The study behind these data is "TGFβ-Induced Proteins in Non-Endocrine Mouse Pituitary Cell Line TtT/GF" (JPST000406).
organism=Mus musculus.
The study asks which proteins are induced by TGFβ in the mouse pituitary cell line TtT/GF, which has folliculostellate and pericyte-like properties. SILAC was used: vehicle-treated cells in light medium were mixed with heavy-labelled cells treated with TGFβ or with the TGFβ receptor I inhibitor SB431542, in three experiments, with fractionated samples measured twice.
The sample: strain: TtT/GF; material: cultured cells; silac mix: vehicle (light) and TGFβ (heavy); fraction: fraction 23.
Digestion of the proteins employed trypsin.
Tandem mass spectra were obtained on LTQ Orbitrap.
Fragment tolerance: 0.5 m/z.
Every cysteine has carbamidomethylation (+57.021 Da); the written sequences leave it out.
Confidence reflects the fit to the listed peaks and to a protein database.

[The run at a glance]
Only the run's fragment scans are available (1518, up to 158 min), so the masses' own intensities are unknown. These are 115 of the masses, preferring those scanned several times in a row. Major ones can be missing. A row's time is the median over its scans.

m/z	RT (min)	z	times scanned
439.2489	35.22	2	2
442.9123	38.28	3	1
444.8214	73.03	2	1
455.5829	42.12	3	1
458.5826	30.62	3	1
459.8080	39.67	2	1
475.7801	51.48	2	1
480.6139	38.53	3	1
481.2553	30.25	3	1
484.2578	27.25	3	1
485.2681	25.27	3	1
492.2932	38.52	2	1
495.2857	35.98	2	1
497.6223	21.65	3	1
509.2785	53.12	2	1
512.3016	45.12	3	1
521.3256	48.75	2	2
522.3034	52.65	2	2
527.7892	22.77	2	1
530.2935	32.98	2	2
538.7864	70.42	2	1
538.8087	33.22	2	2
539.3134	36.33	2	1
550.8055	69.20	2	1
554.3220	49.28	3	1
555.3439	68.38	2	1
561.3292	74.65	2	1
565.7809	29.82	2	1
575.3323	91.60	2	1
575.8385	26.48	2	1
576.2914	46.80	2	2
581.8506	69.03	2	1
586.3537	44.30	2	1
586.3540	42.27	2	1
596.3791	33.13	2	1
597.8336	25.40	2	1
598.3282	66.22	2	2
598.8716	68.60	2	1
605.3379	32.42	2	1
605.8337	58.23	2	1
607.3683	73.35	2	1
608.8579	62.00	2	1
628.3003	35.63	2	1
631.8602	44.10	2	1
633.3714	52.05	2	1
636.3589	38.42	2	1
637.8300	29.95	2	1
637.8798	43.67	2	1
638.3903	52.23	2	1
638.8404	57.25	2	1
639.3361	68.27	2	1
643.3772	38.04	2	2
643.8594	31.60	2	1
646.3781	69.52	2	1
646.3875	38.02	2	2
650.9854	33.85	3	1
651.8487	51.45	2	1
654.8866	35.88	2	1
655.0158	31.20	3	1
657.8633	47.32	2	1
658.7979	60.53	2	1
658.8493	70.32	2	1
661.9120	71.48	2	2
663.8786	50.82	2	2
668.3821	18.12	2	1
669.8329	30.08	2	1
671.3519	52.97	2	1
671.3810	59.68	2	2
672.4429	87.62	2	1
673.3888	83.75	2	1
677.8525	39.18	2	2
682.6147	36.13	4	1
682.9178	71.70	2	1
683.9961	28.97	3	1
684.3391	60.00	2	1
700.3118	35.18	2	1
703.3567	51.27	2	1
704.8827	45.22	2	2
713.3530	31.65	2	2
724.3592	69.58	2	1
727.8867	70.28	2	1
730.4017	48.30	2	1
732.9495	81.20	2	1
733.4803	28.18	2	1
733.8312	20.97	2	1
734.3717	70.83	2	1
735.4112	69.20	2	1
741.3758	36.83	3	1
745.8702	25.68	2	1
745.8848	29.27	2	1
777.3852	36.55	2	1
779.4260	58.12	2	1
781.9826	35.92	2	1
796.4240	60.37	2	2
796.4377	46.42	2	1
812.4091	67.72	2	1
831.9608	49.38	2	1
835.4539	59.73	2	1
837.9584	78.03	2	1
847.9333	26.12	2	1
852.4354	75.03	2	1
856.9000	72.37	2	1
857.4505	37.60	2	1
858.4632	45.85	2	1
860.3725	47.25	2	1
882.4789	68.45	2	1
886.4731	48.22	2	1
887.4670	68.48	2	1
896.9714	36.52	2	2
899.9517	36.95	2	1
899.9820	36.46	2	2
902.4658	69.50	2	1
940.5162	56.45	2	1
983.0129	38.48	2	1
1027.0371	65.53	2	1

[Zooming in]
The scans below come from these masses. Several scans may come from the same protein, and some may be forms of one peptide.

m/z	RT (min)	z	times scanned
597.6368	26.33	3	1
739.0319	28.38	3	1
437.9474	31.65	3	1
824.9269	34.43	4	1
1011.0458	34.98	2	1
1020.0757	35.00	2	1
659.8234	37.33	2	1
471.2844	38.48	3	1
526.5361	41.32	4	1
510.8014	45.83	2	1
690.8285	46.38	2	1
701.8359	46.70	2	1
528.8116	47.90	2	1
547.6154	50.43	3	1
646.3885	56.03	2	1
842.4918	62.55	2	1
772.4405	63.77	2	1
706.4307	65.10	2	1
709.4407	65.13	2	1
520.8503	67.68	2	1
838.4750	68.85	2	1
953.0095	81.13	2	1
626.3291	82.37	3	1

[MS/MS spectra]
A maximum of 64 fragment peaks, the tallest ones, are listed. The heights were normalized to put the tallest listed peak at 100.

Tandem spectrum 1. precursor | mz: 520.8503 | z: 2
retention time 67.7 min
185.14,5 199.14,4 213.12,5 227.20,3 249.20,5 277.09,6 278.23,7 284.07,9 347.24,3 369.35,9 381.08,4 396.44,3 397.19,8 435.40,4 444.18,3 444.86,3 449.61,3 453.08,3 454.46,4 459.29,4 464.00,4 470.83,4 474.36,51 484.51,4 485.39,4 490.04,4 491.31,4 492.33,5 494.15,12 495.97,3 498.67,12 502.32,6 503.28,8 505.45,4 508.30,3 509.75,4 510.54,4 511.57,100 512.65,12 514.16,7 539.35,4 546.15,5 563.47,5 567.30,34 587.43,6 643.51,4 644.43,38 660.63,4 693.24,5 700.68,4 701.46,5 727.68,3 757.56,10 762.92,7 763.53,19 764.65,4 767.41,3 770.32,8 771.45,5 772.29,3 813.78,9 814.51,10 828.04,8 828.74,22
Fragment annotation: precursor-H2O 2+ 511.57; y4 474.36; y6 644.43; b6 567.30; y8 828.74; b8 763.53; y7 757.56; b3 284.07; a4 369.35; y2 278.23; y5 587.43; a2 185.14; b2 213.12; b8 iso1 764.65; b5 454.46
Peptide candidates:
#1 VIALGLPVPR(+6.02), 99%

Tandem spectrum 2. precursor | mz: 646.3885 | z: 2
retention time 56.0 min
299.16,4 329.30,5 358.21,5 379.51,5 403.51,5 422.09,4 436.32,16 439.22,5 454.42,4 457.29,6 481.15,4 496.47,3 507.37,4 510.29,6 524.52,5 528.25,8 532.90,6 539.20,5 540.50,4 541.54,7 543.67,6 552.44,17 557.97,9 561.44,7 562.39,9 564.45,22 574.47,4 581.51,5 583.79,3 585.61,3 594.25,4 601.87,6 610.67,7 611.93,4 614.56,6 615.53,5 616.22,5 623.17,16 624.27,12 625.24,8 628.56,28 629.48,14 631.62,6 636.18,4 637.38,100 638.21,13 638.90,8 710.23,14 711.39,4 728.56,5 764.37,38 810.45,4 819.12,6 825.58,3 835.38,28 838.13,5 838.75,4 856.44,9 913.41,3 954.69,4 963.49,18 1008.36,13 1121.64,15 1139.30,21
Fragment annotation: precursor-H2O 2+ 637.38; y8 764.37; y9 835.38; y6 564.45; y10 963.49; y12-H2O 2+ 552.44; b7-H2O 623.17; y4 436.32; y12 1121.64; b8-H2O 710.23; b12-H2O 1008.36; b10 856.44; b6 528.25; b6-H2O 510.29; b5 457.29; b4 329.30; b8 728.56; b5-H2O 439.22; y5 507.37; b11 913.41
Peptide candidates:
#1 AVGTQALSGAGLLK(+6.02), 99%

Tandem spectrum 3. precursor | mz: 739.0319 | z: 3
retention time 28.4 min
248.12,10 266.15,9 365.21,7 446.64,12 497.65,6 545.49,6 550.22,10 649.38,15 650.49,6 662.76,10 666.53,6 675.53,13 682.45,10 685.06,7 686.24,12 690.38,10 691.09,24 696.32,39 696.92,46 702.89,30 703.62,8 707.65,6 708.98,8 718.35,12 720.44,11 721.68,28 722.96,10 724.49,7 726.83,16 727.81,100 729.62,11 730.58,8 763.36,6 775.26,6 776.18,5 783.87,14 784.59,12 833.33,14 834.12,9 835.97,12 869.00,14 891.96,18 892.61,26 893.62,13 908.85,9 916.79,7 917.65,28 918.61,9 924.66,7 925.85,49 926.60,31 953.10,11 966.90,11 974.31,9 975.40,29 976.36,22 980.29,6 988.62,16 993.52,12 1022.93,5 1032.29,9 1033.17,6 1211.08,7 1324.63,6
Fragment annotation: y17 2+ 925.85; y19 3+ 696.32; b17 2+ 917.65; y8 892.61; b19 2+ 988.62; y13 2+ 726.83; b7 649.38; y16 2+ 869.00; y15 2+ 833.33; y14 2+ 783.87; y8 iso1 893.62; y9 993.52; b16 2+ 835.97; b9 2+ or y8 2+ 446.64; b18 2+ 953.10; y20 3+ 720.44; b6 550.22; y12 2+ or b13 2+ 662.76; y6 682.45; b3-H2O 248.12; b3 266.15; b20 2+ 1032.29; b8 763.36; y12 1324.63; y9 2+ 497.65; y5 545.49; b7 iso1 650.49; b20-H2O 2+ 1022.93
Peptide candidates:
#1 GAHVNAVNQNGCTPLHYAASK(+6.02), 99%

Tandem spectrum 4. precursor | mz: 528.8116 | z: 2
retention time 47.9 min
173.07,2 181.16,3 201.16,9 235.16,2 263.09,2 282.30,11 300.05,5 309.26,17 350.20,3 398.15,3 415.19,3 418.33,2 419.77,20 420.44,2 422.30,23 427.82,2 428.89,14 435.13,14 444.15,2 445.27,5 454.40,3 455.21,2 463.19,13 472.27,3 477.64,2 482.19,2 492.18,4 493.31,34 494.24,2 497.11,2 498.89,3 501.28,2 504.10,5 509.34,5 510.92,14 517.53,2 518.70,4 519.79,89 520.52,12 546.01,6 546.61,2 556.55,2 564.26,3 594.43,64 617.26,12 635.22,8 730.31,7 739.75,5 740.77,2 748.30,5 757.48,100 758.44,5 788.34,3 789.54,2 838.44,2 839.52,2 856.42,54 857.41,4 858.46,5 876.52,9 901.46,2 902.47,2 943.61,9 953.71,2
Fragment annotation: y6 757.48; precursor-H2O 2+ 519.79; y5 594.43; y7 856.42; y4 493.31; y3 422.30; y7-H2O 2+ 419.77; y2 309.26; y7 2+ 428.89; b4 463.19; b6-H2O 617.26; b3-H2O 282.30; b8 876.52; b2 201.16; y8 943.61; b6 635.22; b7 748.30; b8-H2O 858.46; b4-H2O 445.27; y6 iso1 758.44; y7 iso1 857.41; b5 564.26; y1 181.16; y8 2+ 472.27; y7-H2O 838.44; y4 iso1 494.24
Peptide candidates:
#1 LSVYTALQR(+6.02), 99%

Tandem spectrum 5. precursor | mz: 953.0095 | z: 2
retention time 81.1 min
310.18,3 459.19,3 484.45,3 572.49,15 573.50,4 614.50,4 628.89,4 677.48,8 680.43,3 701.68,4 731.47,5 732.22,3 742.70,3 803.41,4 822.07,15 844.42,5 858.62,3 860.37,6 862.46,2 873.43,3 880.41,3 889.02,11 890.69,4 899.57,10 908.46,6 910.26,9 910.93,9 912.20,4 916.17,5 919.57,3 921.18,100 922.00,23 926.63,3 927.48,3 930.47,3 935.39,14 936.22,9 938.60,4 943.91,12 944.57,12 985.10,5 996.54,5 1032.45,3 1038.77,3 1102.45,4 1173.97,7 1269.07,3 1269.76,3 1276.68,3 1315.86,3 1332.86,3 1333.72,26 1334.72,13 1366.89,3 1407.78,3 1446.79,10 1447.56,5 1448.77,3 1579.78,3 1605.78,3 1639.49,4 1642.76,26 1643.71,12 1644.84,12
Fragment annotation: y14 1642.76; y11 1333.72; b6 572.49; y14 2+ 822.07; y11 iso1 1334.72; y14 iso1 1643.71; precursor-H2O 2+ 943.91; y15 2+ 889.02; y12 1446.79; b6 iso1 573.50; b8 803.41; b12 1276.68; y7 873.43
Peptide candidates:
#1 AGK(+6.02)PVICATQMLESM(+15.99)IK(+6.02), 75%
#2 AGK(+6.02)PVICATQM(+15.99)LESMIK(+6.02), 20%
Localization is not certain.

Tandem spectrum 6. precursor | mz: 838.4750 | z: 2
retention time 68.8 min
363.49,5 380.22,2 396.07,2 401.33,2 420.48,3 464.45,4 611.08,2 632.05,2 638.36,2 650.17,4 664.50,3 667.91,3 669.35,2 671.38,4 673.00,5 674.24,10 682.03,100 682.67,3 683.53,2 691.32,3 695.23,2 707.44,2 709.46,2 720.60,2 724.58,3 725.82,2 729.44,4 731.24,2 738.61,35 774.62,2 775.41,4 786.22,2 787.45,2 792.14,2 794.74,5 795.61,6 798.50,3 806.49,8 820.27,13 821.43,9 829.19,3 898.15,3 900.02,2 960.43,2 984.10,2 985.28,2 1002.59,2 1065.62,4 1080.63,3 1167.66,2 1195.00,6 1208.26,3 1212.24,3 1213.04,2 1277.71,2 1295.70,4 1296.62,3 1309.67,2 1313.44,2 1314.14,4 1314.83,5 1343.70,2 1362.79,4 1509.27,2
Fragment annotation: y13 2+ 682.03; y14 2+ 738.61; y6 674.24; y3 363.49; y4 464.45; y13 1362.79; b13-H2O 1295.70; y7 775.41; y10 1080.63; b10 1002.59
Peptide candidates:
#1 ISLPGQM(+15.99)TGTPITPLK(+6.02), 99%

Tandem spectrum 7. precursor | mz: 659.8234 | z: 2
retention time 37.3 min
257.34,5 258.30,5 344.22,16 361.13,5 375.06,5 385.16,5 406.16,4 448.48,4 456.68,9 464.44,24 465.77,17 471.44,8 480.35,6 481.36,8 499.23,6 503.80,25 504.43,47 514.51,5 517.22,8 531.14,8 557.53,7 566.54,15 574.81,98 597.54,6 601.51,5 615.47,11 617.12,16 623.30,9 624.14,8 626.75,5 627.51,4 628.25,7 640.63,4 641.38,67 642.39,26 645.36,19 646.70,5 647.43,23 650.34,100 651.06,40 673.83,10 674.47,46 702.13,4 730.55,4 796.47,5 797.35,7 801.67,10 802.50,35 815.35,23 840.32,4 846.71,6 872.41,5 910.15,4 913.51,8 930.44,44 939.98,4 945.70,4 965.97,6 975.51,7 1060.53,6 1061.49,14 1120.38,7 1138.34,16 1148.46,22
Fragment annotation: precursor-H2O 2+ 650.34; y9 2+ 574.81; y3 504.43; y5 674.47; y7 930.44; y6 802.50; b8 815.35; y9 1148.46; b6 645.36; y7 2+ 465.77; y4 617.12; y2 344.22; b10 1138.34; y8 1061.49; y10-H2O 2+ 615.47; y8 2+ 531.14; b5 517.22; y7-NH3 913.51; b6-NH3 628.25; b9 975.51; b10-H2O 1120.38; b8-H2O 797.35; b5-H2O 499.23; a4 361.13; b7 702.13
Peptide candidates:
#1 AVSMQQGLCYR(+6.02), 99%

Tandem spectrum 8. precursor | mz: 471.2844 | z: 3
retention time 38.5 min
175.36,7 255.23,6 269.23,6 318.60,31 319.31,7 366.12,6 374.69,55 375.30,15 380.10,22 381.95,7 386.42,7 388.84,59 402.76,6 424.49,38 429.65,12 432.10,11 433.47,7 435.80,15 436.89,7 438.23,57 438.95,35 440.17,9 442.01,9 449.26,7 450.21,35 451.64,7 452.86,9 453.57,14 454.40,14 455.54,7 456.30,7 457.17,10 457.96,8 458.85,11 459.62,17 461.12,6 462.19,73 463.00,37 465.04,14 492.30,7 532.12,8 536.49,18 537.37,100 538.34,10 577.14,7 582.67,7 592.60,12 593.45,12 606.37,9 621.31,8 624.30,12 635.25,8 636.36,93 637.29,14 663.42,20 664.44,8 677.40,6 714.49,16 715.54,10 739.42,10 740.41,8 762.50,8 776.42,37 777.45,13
Fragment annotation: y5 537.37; y6 636.36; b8 2+ 388.84; b9 2+ 438.23; b8 776.42; y4 450.21; y6 2+ 318.60; b7 663.42; y7 2+ 375.30; y6 iso1 637.29; b8 iso1 777.45; y5 iso1 538.34; b6 606.37; b7 iso1 664.44; y5 2+ 269.23
Peptide candidates:
#1 LNHVAAGLVSPSLK(+6.02), 99%

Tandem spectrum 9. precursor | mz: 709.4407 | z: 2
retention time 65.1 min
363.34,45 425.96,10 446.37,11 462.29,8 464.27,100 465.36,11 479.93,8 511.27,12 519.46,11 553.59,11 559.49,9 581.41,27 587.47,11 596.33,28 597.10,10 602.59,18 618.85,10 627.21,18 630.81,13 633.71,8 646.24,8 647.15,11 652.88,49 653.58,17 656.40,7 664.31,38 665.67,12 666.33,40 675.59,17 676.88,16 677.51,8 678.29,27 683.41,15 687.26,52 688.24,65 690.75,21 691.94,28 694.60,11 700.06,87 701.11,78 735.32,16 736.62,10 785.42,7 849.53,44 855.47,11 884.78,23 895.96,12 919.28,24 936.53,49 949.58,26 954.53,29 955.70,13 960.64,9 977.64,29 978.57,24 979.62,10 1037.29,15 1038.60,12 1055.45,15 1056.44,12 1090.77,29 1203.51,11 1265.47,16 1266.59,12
Fragment annotation: y4 464.27; precursor-H2O 2+ 700.06; y12 2+ 652.88; b9-H2O 936.53; y3 363.34; y8 849.53; y6 664.31; y9 977.64; b9 954.53; y10 1090.77; y11 2+ 602.59; y7 735.32; b10 1055.45; b6 683.41; b9 iso1 955.70; b10-NH3 1038.60; b10 iso1 1056.44; y4 iso1 465.36; y4-H2O 446.37; y5-H2O 559.49
Peptide candidates:
#1 ITILQNASITPIK(+6.02), 99%

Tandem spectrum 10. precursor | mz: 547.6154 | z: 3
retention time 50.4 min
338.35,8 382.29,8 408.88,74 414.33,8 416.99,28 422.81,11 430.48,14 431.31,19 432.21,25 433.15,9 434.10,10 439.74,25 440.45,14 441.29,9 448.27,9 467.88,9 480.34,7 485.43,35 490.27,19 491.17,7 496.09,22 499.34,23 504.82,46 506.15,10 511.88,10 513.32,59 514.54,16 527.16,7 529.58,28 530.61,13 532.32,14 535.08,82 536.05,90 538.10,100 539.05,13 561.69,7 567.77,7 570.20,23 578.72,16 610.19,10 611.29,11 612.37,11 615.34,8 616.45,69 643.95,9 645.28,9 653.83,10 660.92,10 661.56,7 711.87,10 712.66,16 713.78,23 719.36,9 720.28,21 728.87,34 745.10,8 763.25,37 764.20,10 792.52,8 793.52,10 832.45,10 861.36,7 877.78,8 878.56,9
Fragment annotation: y5 616.45; b9 2+ 513.32; y6 763.25; y4 485.43; y12 2+ 728.87; b10 2+ 578.72; y6 iso1 764.20; b8 878.56; y3 338.35; y6 2+ 382.29; b13 2+ 745.10; b8-NH3 861.36
Peptide candidates:
#1 AITHLNNNFMFGQK(+6.02), 99%

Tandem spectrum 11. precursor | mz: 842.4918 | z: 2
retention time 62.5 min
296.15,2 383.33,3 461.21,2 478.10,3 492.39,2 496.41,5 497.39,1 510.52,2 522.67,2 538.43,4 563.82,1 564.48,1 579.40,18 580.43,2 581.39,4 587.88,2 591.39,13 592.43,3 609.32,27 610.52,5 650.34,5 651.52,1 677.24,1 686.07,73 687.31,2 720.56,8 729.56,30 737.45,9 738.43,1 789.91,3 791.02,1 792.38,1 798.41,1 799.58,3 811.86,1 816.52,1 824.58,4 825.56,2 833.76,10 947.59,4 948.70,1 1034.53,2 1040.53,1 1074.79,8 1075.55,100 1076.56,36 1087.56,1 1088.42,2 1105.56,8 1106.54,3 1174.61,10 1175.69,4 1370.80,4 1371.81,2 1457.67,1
Fragment annotation: y10 1075.55; y13 2+ 686.07; y10 iso1 1076.56; y14 2+ 729.56; b6 609.32; y5 579.40; b6-H2O 591.39; precursor-H2O 2+ 833.76; y11 1174.61; y7 737.45; b11 1105.56; y14-H2O 2+ 720.56; y6 650.34; b6 iso1 610.52; b9 947.59; y13 1370.80; y11 iso1 1175.69; y10 2+ 538.43; a6 581.39; b6-H2O iso1 592.43; b11 iso1 1106.54; a4 383.33; b10 1034.53; b3-H2O 296.15; y13 iso1 1371.81; y5 iso1 580.43; y7 iso1 738.43; b9 iso1 948.70; y6 iso1 651.52; b8-H2O 816.52
Peptide candidates:
#1 LLSPVVPQISAPQSNK(+6.02), 90%

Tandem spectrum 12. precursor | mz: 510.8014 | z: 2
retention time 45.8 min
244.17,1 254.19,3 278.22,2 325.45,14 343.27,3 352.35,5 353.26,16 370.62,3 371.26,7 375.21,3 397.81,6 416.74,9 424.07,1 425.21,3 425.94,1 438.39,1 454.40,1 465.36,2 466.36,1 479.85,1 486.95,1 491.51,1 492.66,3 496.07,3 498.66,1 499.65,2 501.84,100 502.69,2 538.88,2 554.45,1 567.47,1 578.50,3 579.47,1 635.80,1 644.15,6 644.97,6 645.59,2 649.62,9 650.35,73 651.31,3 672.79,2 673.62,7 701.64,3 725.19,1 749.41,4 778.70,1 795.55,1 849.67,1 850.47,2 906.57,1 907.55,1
Fragment annotation: precursor-H2O 2+ 501.84; y5 650.35; b4-H2O 353.26; y5 2+ 325.45; y7-H2O 2+ 416.74; b4 371.26; y6 749.41; y3 425.21; a4 343.27; b3-H2O 254.19; y5 iso1 651.31; y6 2+ 375.21; y2 278.22; y7 850.47
Peptide candidates:
#1 LGTVPQFPR(+6.02), 99%

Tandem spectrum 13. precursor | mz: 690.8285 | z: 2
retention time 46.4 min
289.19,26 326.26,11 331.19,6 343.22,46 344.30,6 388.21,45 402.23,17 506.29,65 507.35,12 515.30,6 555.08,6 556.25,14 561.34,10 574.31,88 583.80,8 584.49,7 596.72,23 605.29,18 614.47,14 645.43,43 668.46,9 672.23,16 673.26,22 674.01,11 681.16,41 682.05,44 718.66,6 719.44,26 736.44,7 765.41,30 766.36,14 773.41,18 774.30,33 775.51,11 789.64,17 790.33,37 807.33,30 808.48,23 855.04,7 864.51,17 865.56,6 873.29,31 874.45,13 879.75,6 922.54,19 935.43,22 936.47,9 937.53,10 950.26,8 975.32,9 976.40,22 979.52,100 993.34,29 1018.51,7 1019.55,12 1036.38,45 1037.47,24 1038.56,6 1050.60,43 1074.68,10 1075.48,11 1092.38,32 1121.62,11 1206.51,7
Fragment annotation: y8 979.52; y4 574.31; y3 388.21; precursor-H2O 2+ 682.05; y5 645.43; y9 1050.60; b9-NH3 790.33; b11 1092.38; b9 807.33; b10 993.34; y2 289.19; y11 2+ 596.72; b10-NH3 976.40; y7 922.54; b5 402.23; b7-NH3 or y4-H2O 556.25; y10 1121.62; b11-NH3 1075.48; y10 2+ 561.34; b12 1206.51; b8 736.44; b4 331.19
Peptide candidates:
#1 GMAAAGNYAWVNR, 99%

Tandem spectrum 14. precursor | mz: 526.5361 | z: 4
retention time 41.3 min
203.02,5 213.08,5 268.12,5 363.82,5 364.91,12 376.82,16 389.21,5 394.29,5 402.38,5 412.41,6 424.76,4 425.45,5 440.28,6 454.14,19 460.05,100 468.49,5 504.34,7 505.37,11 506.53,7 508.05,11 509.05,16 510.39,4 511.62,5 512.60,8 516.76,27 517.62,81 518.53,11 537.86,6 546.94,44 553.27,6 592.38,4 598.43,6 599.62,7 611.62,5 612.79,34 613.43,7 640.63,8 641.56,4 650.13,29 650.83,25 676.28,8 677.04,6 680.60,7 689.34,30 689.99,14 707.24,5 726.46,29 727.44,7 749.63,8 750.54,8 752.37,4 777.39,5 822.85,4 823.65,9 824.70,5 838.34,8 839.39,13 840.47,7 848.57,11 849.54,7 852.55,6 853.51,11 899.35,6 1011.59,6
Fragment annotation: y15 3+ 460.05; y12 2+ 546.94; y13 2+ or y20 3+ 612.79; y15 2+ 689.34; b8 726.46; y17 3+ 516.76; y8 2+ 376.82; y12 3+ 364.91; b9 823.65; b7 613.43; b8 iso1 727.44; y6 598.43; b11 1011.59; b3 268.12; b9 iso1 824.70; y8 752.37
Peptide candidates:
#1 GPLGK(+6.02)PGLPGMPGADGPPGHPGK(+6.02), 99%

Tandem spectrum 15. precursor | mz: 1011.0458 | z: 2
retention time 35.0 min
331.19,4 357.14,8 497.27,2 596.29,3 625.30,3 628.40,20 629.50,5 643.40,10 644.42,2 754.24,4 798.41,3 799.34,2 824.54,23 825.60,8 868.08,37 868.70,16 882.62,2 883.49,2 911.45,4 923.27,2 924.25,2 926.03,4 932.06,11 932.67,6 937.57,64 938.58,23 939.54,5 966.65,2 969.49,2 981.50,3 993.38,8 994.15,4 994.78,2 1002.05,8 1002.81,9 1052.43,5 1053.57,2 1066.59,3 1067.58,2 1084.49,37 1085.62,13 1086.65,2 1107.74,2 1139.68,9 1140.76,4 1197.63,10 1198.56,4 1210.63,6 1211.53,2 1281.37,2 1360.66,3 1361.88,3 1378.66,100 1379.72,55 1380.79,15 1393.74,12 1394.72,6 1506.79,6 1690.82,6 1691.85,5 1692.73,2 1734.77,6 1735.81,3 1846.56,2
Fragment annotation: y14 1378.66; y9 937.57; y14 iso1 1379.72; b11 1084.49; y17 2+ 868.08; y8 824.54; y9 iso1 938.58; y6 628.40; b11 iso1 1085.62; b14 1393.74; y18 2+ 932.06; b6 643.40; b12 1197.63; y11 1139.68; precursor-H2O 2+ 1002.05; y8 iso1 825.60; y17 1734.77; b17 1690.82; b14 iso1 1394.72; y12 1210.63; y15 1506.79; y6 iso1 629.50; y10 1052.43; b17 iso1 1691.85; b12 iso1 1198.56; y15 2+ 754.24; y11 iso1 1140.76; y3 331.19; b11-H2O 1066.59; y14-H2O 1360.66; y17 iso1 1735.81; b6-H2O 625.30; y12 iso1 1211.53; b5-H2O 497.27; b9 882.62; b6 iso1 644.42; b10 969.49; y10 iso1 1053.57
Peptide candidates:
#1 ASKPMKPAASDLPVPAEGVR, 99%

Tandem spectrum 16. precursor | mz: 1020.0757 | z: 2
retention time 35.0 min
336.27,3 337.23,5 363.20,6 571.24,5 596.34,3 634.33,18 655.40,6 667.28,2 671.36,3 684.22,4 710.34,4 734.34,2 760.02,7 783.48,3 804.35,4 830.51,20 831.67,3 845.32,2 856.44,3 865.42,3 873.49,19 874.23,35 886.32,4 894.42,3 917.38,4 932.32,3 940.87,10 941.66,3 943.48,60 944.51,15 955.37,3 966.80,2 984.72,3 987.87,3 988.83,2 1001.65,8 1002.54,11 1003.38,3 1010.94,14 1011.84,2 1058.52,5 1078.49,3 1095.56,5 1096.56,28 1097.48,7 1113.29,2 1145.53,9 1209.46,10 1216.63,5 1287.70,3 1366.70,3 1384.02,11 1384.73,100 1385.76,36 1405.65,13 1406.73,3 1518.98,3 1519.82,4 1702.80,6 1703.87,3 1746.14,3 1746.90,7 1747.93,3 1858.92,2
Fragment annotation: y14 1384.73; y9 943.48; y14 iso1 1385.76; y17 2+ 874.23; b11 1096.56; y8 830.51; y6 634.33; y9 iso1 944.51; precursor-H2O 2+ 1010.94; b14 1405.65; b12 1209.46; y18 2+ 940.87; y11 1145.53; y17 1746.90; b11 iso1 1097.48; y15 2+ 760.02; b17 1702.80; b6 655.40; y3 337.23; y12 1216.63; y10 1058.52; b11-H2O 1078.49; b17 iso1 1703.87; y13 1287.70; b14 iso1 1406.73; y8 iso1 831.67; y14-H2O 1366.70; b9 894.42; y17 iso1 1747.93; y19 2+ 984.72; b19 1858.92; b7-H2O 734.34
Peptide candidates:
#1 ASK(+6.02)PMK(+6.02)PAASDLPVPAEGVR(+6.02), 99%

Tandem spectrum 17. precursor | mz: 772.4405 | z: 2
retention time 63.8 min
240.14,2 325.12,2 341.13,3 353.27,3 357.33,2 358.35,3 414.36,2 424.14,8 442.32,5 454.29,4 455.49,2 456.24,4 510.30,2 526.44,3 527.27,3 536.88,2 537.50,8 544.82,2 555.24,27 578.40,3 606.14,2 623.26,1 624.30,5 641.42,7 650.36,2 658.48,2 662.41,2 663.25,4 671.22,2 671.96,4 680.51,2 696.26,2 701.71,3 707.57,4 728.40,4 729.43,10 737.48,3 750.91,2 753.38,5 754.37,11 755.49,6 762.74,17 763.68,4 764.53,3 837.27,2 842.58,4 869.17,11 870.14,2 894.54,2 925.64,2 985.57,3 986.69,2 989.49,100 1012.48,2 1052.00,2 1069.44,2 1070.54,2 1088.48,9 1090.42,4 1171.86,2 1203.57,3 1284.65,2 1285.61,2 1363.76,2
Fragment annotation: y9 989.49; b6 555.24; y10 1088.48; b6-H2O 537.50; a7 624.30; b5 456.24; y3 454.29; b12 1090.42; y6 707.57; y2 341.13; b13 1203.57; y10-H2O 1070.54; y13 2+ 680.51; b9 837.27; y5 650.36; b14 1363.76; b10 894.54
Peptide candidates:
#1 AISALVPQGGPVLCR(+6.02), 99%

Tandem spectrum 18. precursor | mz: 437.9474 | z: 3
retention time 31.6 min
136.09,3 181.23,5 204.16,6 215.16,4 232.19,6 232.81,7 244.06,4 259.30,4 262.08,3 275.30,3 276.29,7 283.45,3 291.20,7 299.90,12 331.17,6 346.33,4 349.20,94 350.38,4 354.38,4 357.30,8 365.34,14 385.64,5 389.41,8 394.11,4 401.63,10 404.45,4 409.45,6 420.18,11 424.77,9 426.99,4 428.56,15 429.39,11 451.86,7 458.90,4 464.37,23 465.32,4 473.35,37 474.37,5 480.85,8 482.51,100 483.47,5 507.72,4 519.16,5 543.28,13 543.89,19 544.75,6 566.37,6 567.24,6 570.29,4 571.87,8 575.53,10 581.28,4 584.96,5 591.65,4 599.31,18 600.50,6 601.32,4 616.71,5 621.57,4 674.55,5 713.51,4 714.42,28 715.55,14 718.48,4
Fragment annotation: b8 2+ 482.51; y3 349.20; b8-H2O 2+ 473.35; b6 714.42; y4 464.37; b5 599.31; b6 iso1 715.55; y5 2+ 299.90; b7 2+ 424.77; b3 389.41; b5 iso1 600.50; y1 181.23; y3 iso1 350.38; y6 713.51; y4 iso1 465.32
Peptide candidates:
#1 LR(+6.02)LPLDK(+6.02)DPAR(+6.02), 99%

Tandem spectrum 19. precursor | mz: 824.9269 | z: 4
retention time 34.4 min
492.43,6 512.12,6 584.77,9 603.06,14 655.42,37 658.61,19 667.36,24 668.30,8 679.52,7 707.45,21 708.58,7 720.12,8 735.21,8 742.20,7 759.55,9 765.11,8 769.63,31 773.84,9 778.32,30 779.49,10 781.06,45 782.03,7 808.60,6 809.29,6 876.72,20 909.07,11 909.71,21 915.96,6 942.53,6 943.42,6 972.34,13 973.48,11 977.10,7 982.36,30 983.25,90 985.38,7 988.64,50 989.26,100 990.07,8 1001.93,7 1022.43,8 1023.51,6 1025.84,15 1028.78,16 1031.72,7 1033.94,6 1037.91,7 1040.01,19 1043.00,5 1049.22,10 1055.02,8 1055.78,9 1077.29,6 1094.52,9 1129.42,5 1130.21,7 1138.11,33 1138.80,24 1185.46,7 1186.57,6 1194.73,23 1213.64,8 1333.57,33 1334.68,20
Fragment annotation: y28 3+ 989.26; y15 2+ 781.06; y19 3+ 655.42; b22 2+ 1138.11; b12 1333.57; y19 2+ 982.36; y7 778.32; b12 2+ 667.36; b23 2+ 1194.73; y6 707.45; b12 iso1 1334.68; y17 2+ 876.72; b20 2+ 1040.01; b11 2+ or y5-NH3 603.06; y7 iso1 779.49; y17 3+ 584.77; y9 1022.43; y6 iso1 708.58; y9 iso1 1023.51
Peptide candidates:
#1 GFQPSR(+6.02)PTAQQEPDGK(+6.02)PASSPVIMASQTTHK(+6.02), 90%

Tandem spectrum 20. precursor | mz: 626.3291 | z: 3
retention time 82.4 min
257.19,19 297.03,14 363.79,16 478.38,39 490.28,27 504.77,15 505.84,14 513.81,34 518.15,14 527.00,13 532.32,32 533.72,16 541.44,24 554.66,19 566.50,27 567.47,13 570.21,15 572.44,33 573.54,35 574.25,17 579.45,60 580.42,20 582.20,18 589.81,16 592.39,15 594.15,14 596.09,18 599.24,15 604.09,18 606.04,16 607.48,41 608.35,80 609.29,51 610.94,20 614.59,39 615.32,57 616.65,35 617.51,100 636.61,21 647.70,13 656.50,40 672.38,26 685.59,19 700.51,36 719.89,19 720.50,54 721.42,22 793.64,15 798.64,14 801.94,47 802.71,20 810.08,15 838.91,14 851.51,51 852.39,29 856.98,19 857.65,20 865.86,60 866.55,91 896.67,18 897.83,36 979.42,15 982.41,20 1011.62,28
Fragment annotation: b11 2+ 579.45; y6 720.50; y7 851.51; y5 607.48; y11 2+ 656.50; y4 478.38; b13 2+ 700.51; b10 2+ 513.81; y7 iso1 852.39; b6 566.50; y8 2+ 490.28; y6 iso1 721.42; b3 257.19; b16-H2O 2+ 856.98; b7 2+ 363.79; b6 iso1 567.47
Peptide candidates:
#1 AGKPVICATQMLESMIK, 99%

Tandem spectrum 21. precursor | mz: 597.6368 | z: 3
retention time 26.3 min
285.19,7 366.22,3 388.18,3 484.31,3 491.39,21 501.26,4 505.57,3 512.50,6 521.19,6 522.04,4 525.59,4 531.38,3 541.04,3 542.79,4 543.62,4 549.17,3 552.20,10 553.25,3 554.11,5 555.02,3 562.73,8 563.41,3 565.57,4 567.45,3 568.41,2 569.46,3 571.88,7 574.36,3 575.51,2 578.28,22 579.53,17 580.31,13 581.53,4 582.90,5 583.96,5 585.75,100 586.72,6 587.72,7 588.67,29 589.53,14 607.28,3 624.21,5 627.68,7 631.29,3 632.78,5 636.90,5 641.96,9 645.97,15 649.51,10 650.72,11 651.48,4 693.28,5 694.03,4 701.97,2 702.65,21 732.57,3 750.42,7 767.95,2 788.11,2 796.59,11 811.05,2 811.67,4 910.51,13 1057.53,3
Fragment annotation: y5 578.28; y4 491.39; y13 2+ 702.65; y12 2+ 645.97; y15 2+ 796.59; b14 2+ 650.72; y6 649.51; b14-H2O 2+ 641.96; b12-H2O 2+ 562.73; y7 750.42; b12 2+ 571.88; b6 501.26; b5 388.18; y14 2+ 767.95
Peptide candidates:
#1 AGAGMITQHSSTASPVNR(+6.02), 99%

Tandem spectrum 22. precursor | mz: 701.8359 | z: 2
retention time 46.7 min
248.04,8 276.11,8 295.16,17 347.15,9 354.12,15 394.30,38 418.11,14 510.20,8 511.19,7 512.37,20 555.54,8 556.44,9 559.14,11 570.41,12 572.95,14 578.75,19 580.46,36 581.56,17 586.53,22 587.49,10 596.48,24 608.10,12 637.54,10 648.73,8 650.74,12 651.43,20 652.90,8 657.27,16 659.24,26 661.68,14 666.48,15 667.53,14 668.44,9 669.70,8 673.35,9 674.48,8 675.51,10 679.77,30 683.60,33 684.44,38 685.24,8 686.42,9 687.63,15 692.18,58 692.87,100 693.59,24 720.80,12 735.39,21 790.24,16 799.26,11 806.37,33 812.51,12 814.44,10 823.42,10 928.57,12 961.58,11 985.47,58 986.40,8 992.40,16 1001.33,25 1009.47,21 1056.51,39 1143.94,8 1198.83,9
Fragment annotation: precursor-H2O 2+ 692.87; y8 985.47; y9 1056.51; y3 394.30; y4 580.46; b9-NH3 806.37; b10 1009.47; b8-NH3 735.39; y5 651.43; y2 295.16; y4 iso1 581.56; b10-NH3 992.40; b5 418.11; y7 928.57; y6 814.44; b9 823.42; b4 347.15; y11 1198.83; y12 2+ 673.35; y8 iso1 986.40; b3 276.11; a3 248.04
Peptide candidates:
#1 GM(+15.99)AAAGNYAWVNR(+6.02), 99%

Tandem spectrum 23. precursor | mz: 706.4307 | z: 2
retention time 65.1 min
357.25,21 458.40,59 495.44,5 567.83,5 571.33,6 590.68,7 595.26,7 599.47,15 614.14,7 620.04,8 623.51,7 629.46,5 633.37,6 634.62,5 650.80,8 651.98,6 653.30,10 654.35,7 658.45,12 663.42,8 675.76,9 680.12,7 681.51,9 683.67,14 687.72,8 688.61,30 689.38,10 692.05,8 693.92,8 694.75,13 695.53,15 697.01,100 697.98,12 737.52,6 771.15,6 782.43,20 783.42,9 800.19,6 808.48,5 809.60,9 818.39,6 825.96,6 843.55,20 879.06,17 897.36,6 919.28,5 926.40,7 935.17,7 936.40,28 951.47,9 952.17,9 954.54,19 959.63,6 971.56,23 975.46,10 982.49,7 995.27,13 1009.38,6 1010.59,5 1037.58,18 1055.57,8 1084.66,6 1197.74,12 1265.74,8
Compared with scan 9, this peptide measures about 6.02 Da lighter. Recurring here: that scan's b9 and b10. Moved by the same mass: that scan's y3 to 357.25, y4 to 458.40, y6 to 658.45, y8 to 843.55, y9 to 971.56.
Fragment annotation: precursor-H2O 2+ 697.01; y4 458.40; y9 971.56; y3 357.25; y8 843.55; b9 954.54; b10-H2O 1037.58; y11 2+ 599.47; y11 1197.74; y6 658.45; b10 1055.57; b12 1265.74; y5 571.33; y10 1084.66; b7-NH3 737.52
Peptide candidates:
#1 ITILQNASITPIK, 99%

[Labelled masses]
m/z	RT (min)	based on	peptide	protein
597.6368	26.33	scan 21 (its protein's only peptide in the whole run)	AGAGMITQHSSTASPVNR(+6.02)	Sltm (rests on one peptide)
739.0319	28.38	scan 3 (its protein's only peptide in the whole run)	GAHVNAVNQNGCTPLHYAASK(+6.02)	Psmd10 (rests on one peptide)
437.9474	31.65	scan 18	LR(+6.02)LPLDK(+6.02)DPAR(+6.02)	Plec
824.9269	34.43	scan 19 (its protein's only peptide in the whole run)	GFQPSR(+6.02)PTAQQEPDGK(+6.02)PASSPVIMASQTTHK(+6.02)	Copb2 (rests on one peptide)
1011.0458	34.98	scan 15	ASKPMKPAASDLPVPAEGVR	Cald1
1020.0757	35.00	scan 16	ASK(+6.02)PMK(+6.02)PAASDLPVPAEGVR(+6.02)	Cald1
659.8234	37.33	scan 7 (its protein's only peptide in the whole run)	AVSMQQGLCYR(+6.02)	Ltbp2 (rests on one peptide)
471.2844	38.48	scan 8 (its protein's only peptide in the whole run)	LNHVAAGLVSPSLK(+6.02)	Srsf11 (rests on one peptide)
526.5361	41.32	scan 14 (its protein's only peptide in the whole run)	GPLGK(+6.02)PGLPGMPGADGPPGHPGK(+6.02)	Col5a1 (rests on one peptide)
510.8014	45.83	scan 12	LGTVPQFPR(+6.02)	Hspg2
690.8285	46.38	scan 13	GMAAAGNYAWVNR	Rtcb
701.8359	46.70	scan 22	GM(+15.99)AAAGNYAWVNR(+6.02)	Rtcb
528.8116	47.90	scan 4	LSVYTALQR(+6.02)	Plec
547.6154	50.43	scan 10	AITHLNNNFMFGQK(+6.02)	Hnrnpl
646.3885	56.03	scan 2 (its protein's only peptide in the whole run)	AVGTQALSGAGLLK(+6.02)	Snx1 (rests on one peptide)
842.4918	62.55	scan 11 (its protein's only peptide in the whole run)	LLSPVVPQISAPQSNK(+6.02)	Nup93 (rests on one peptide)
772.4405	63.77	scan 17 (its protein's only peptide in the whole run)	AISALVPQGGPVLCR(+6.02)	Mta1 (rests on one peptide)
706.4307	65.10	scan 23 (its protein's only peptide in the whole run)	ITILQNASITPIK	Filip1l (rests on one peptide)
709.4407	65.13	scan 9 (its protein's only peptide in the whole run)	ITILQNASITPIK(+6.02)	Filip1l (rests on one peptide)
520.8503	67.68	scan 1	VIALGLPVPR(+6.02)	Vwa8
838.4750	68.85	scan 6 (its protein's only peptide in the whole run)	ISLPGQM(+15.99)TGTPITPLK(+6.02)	Gorasp2 (rests on one peptide)
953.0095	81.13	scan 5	AGK(+6.02)PVICATQMLESM(+15.99)IK(+6.02) (site uncertain)	Pkm
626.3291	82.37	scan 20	AGKPVICATQMLESMIK	Pkm

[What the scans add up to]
- Scans 4 and 18: 2 peptides of Plectin (Plec, Q9QXS1). These scans cover residues 1152-1162 and 2854-2862 of its 4691 residues.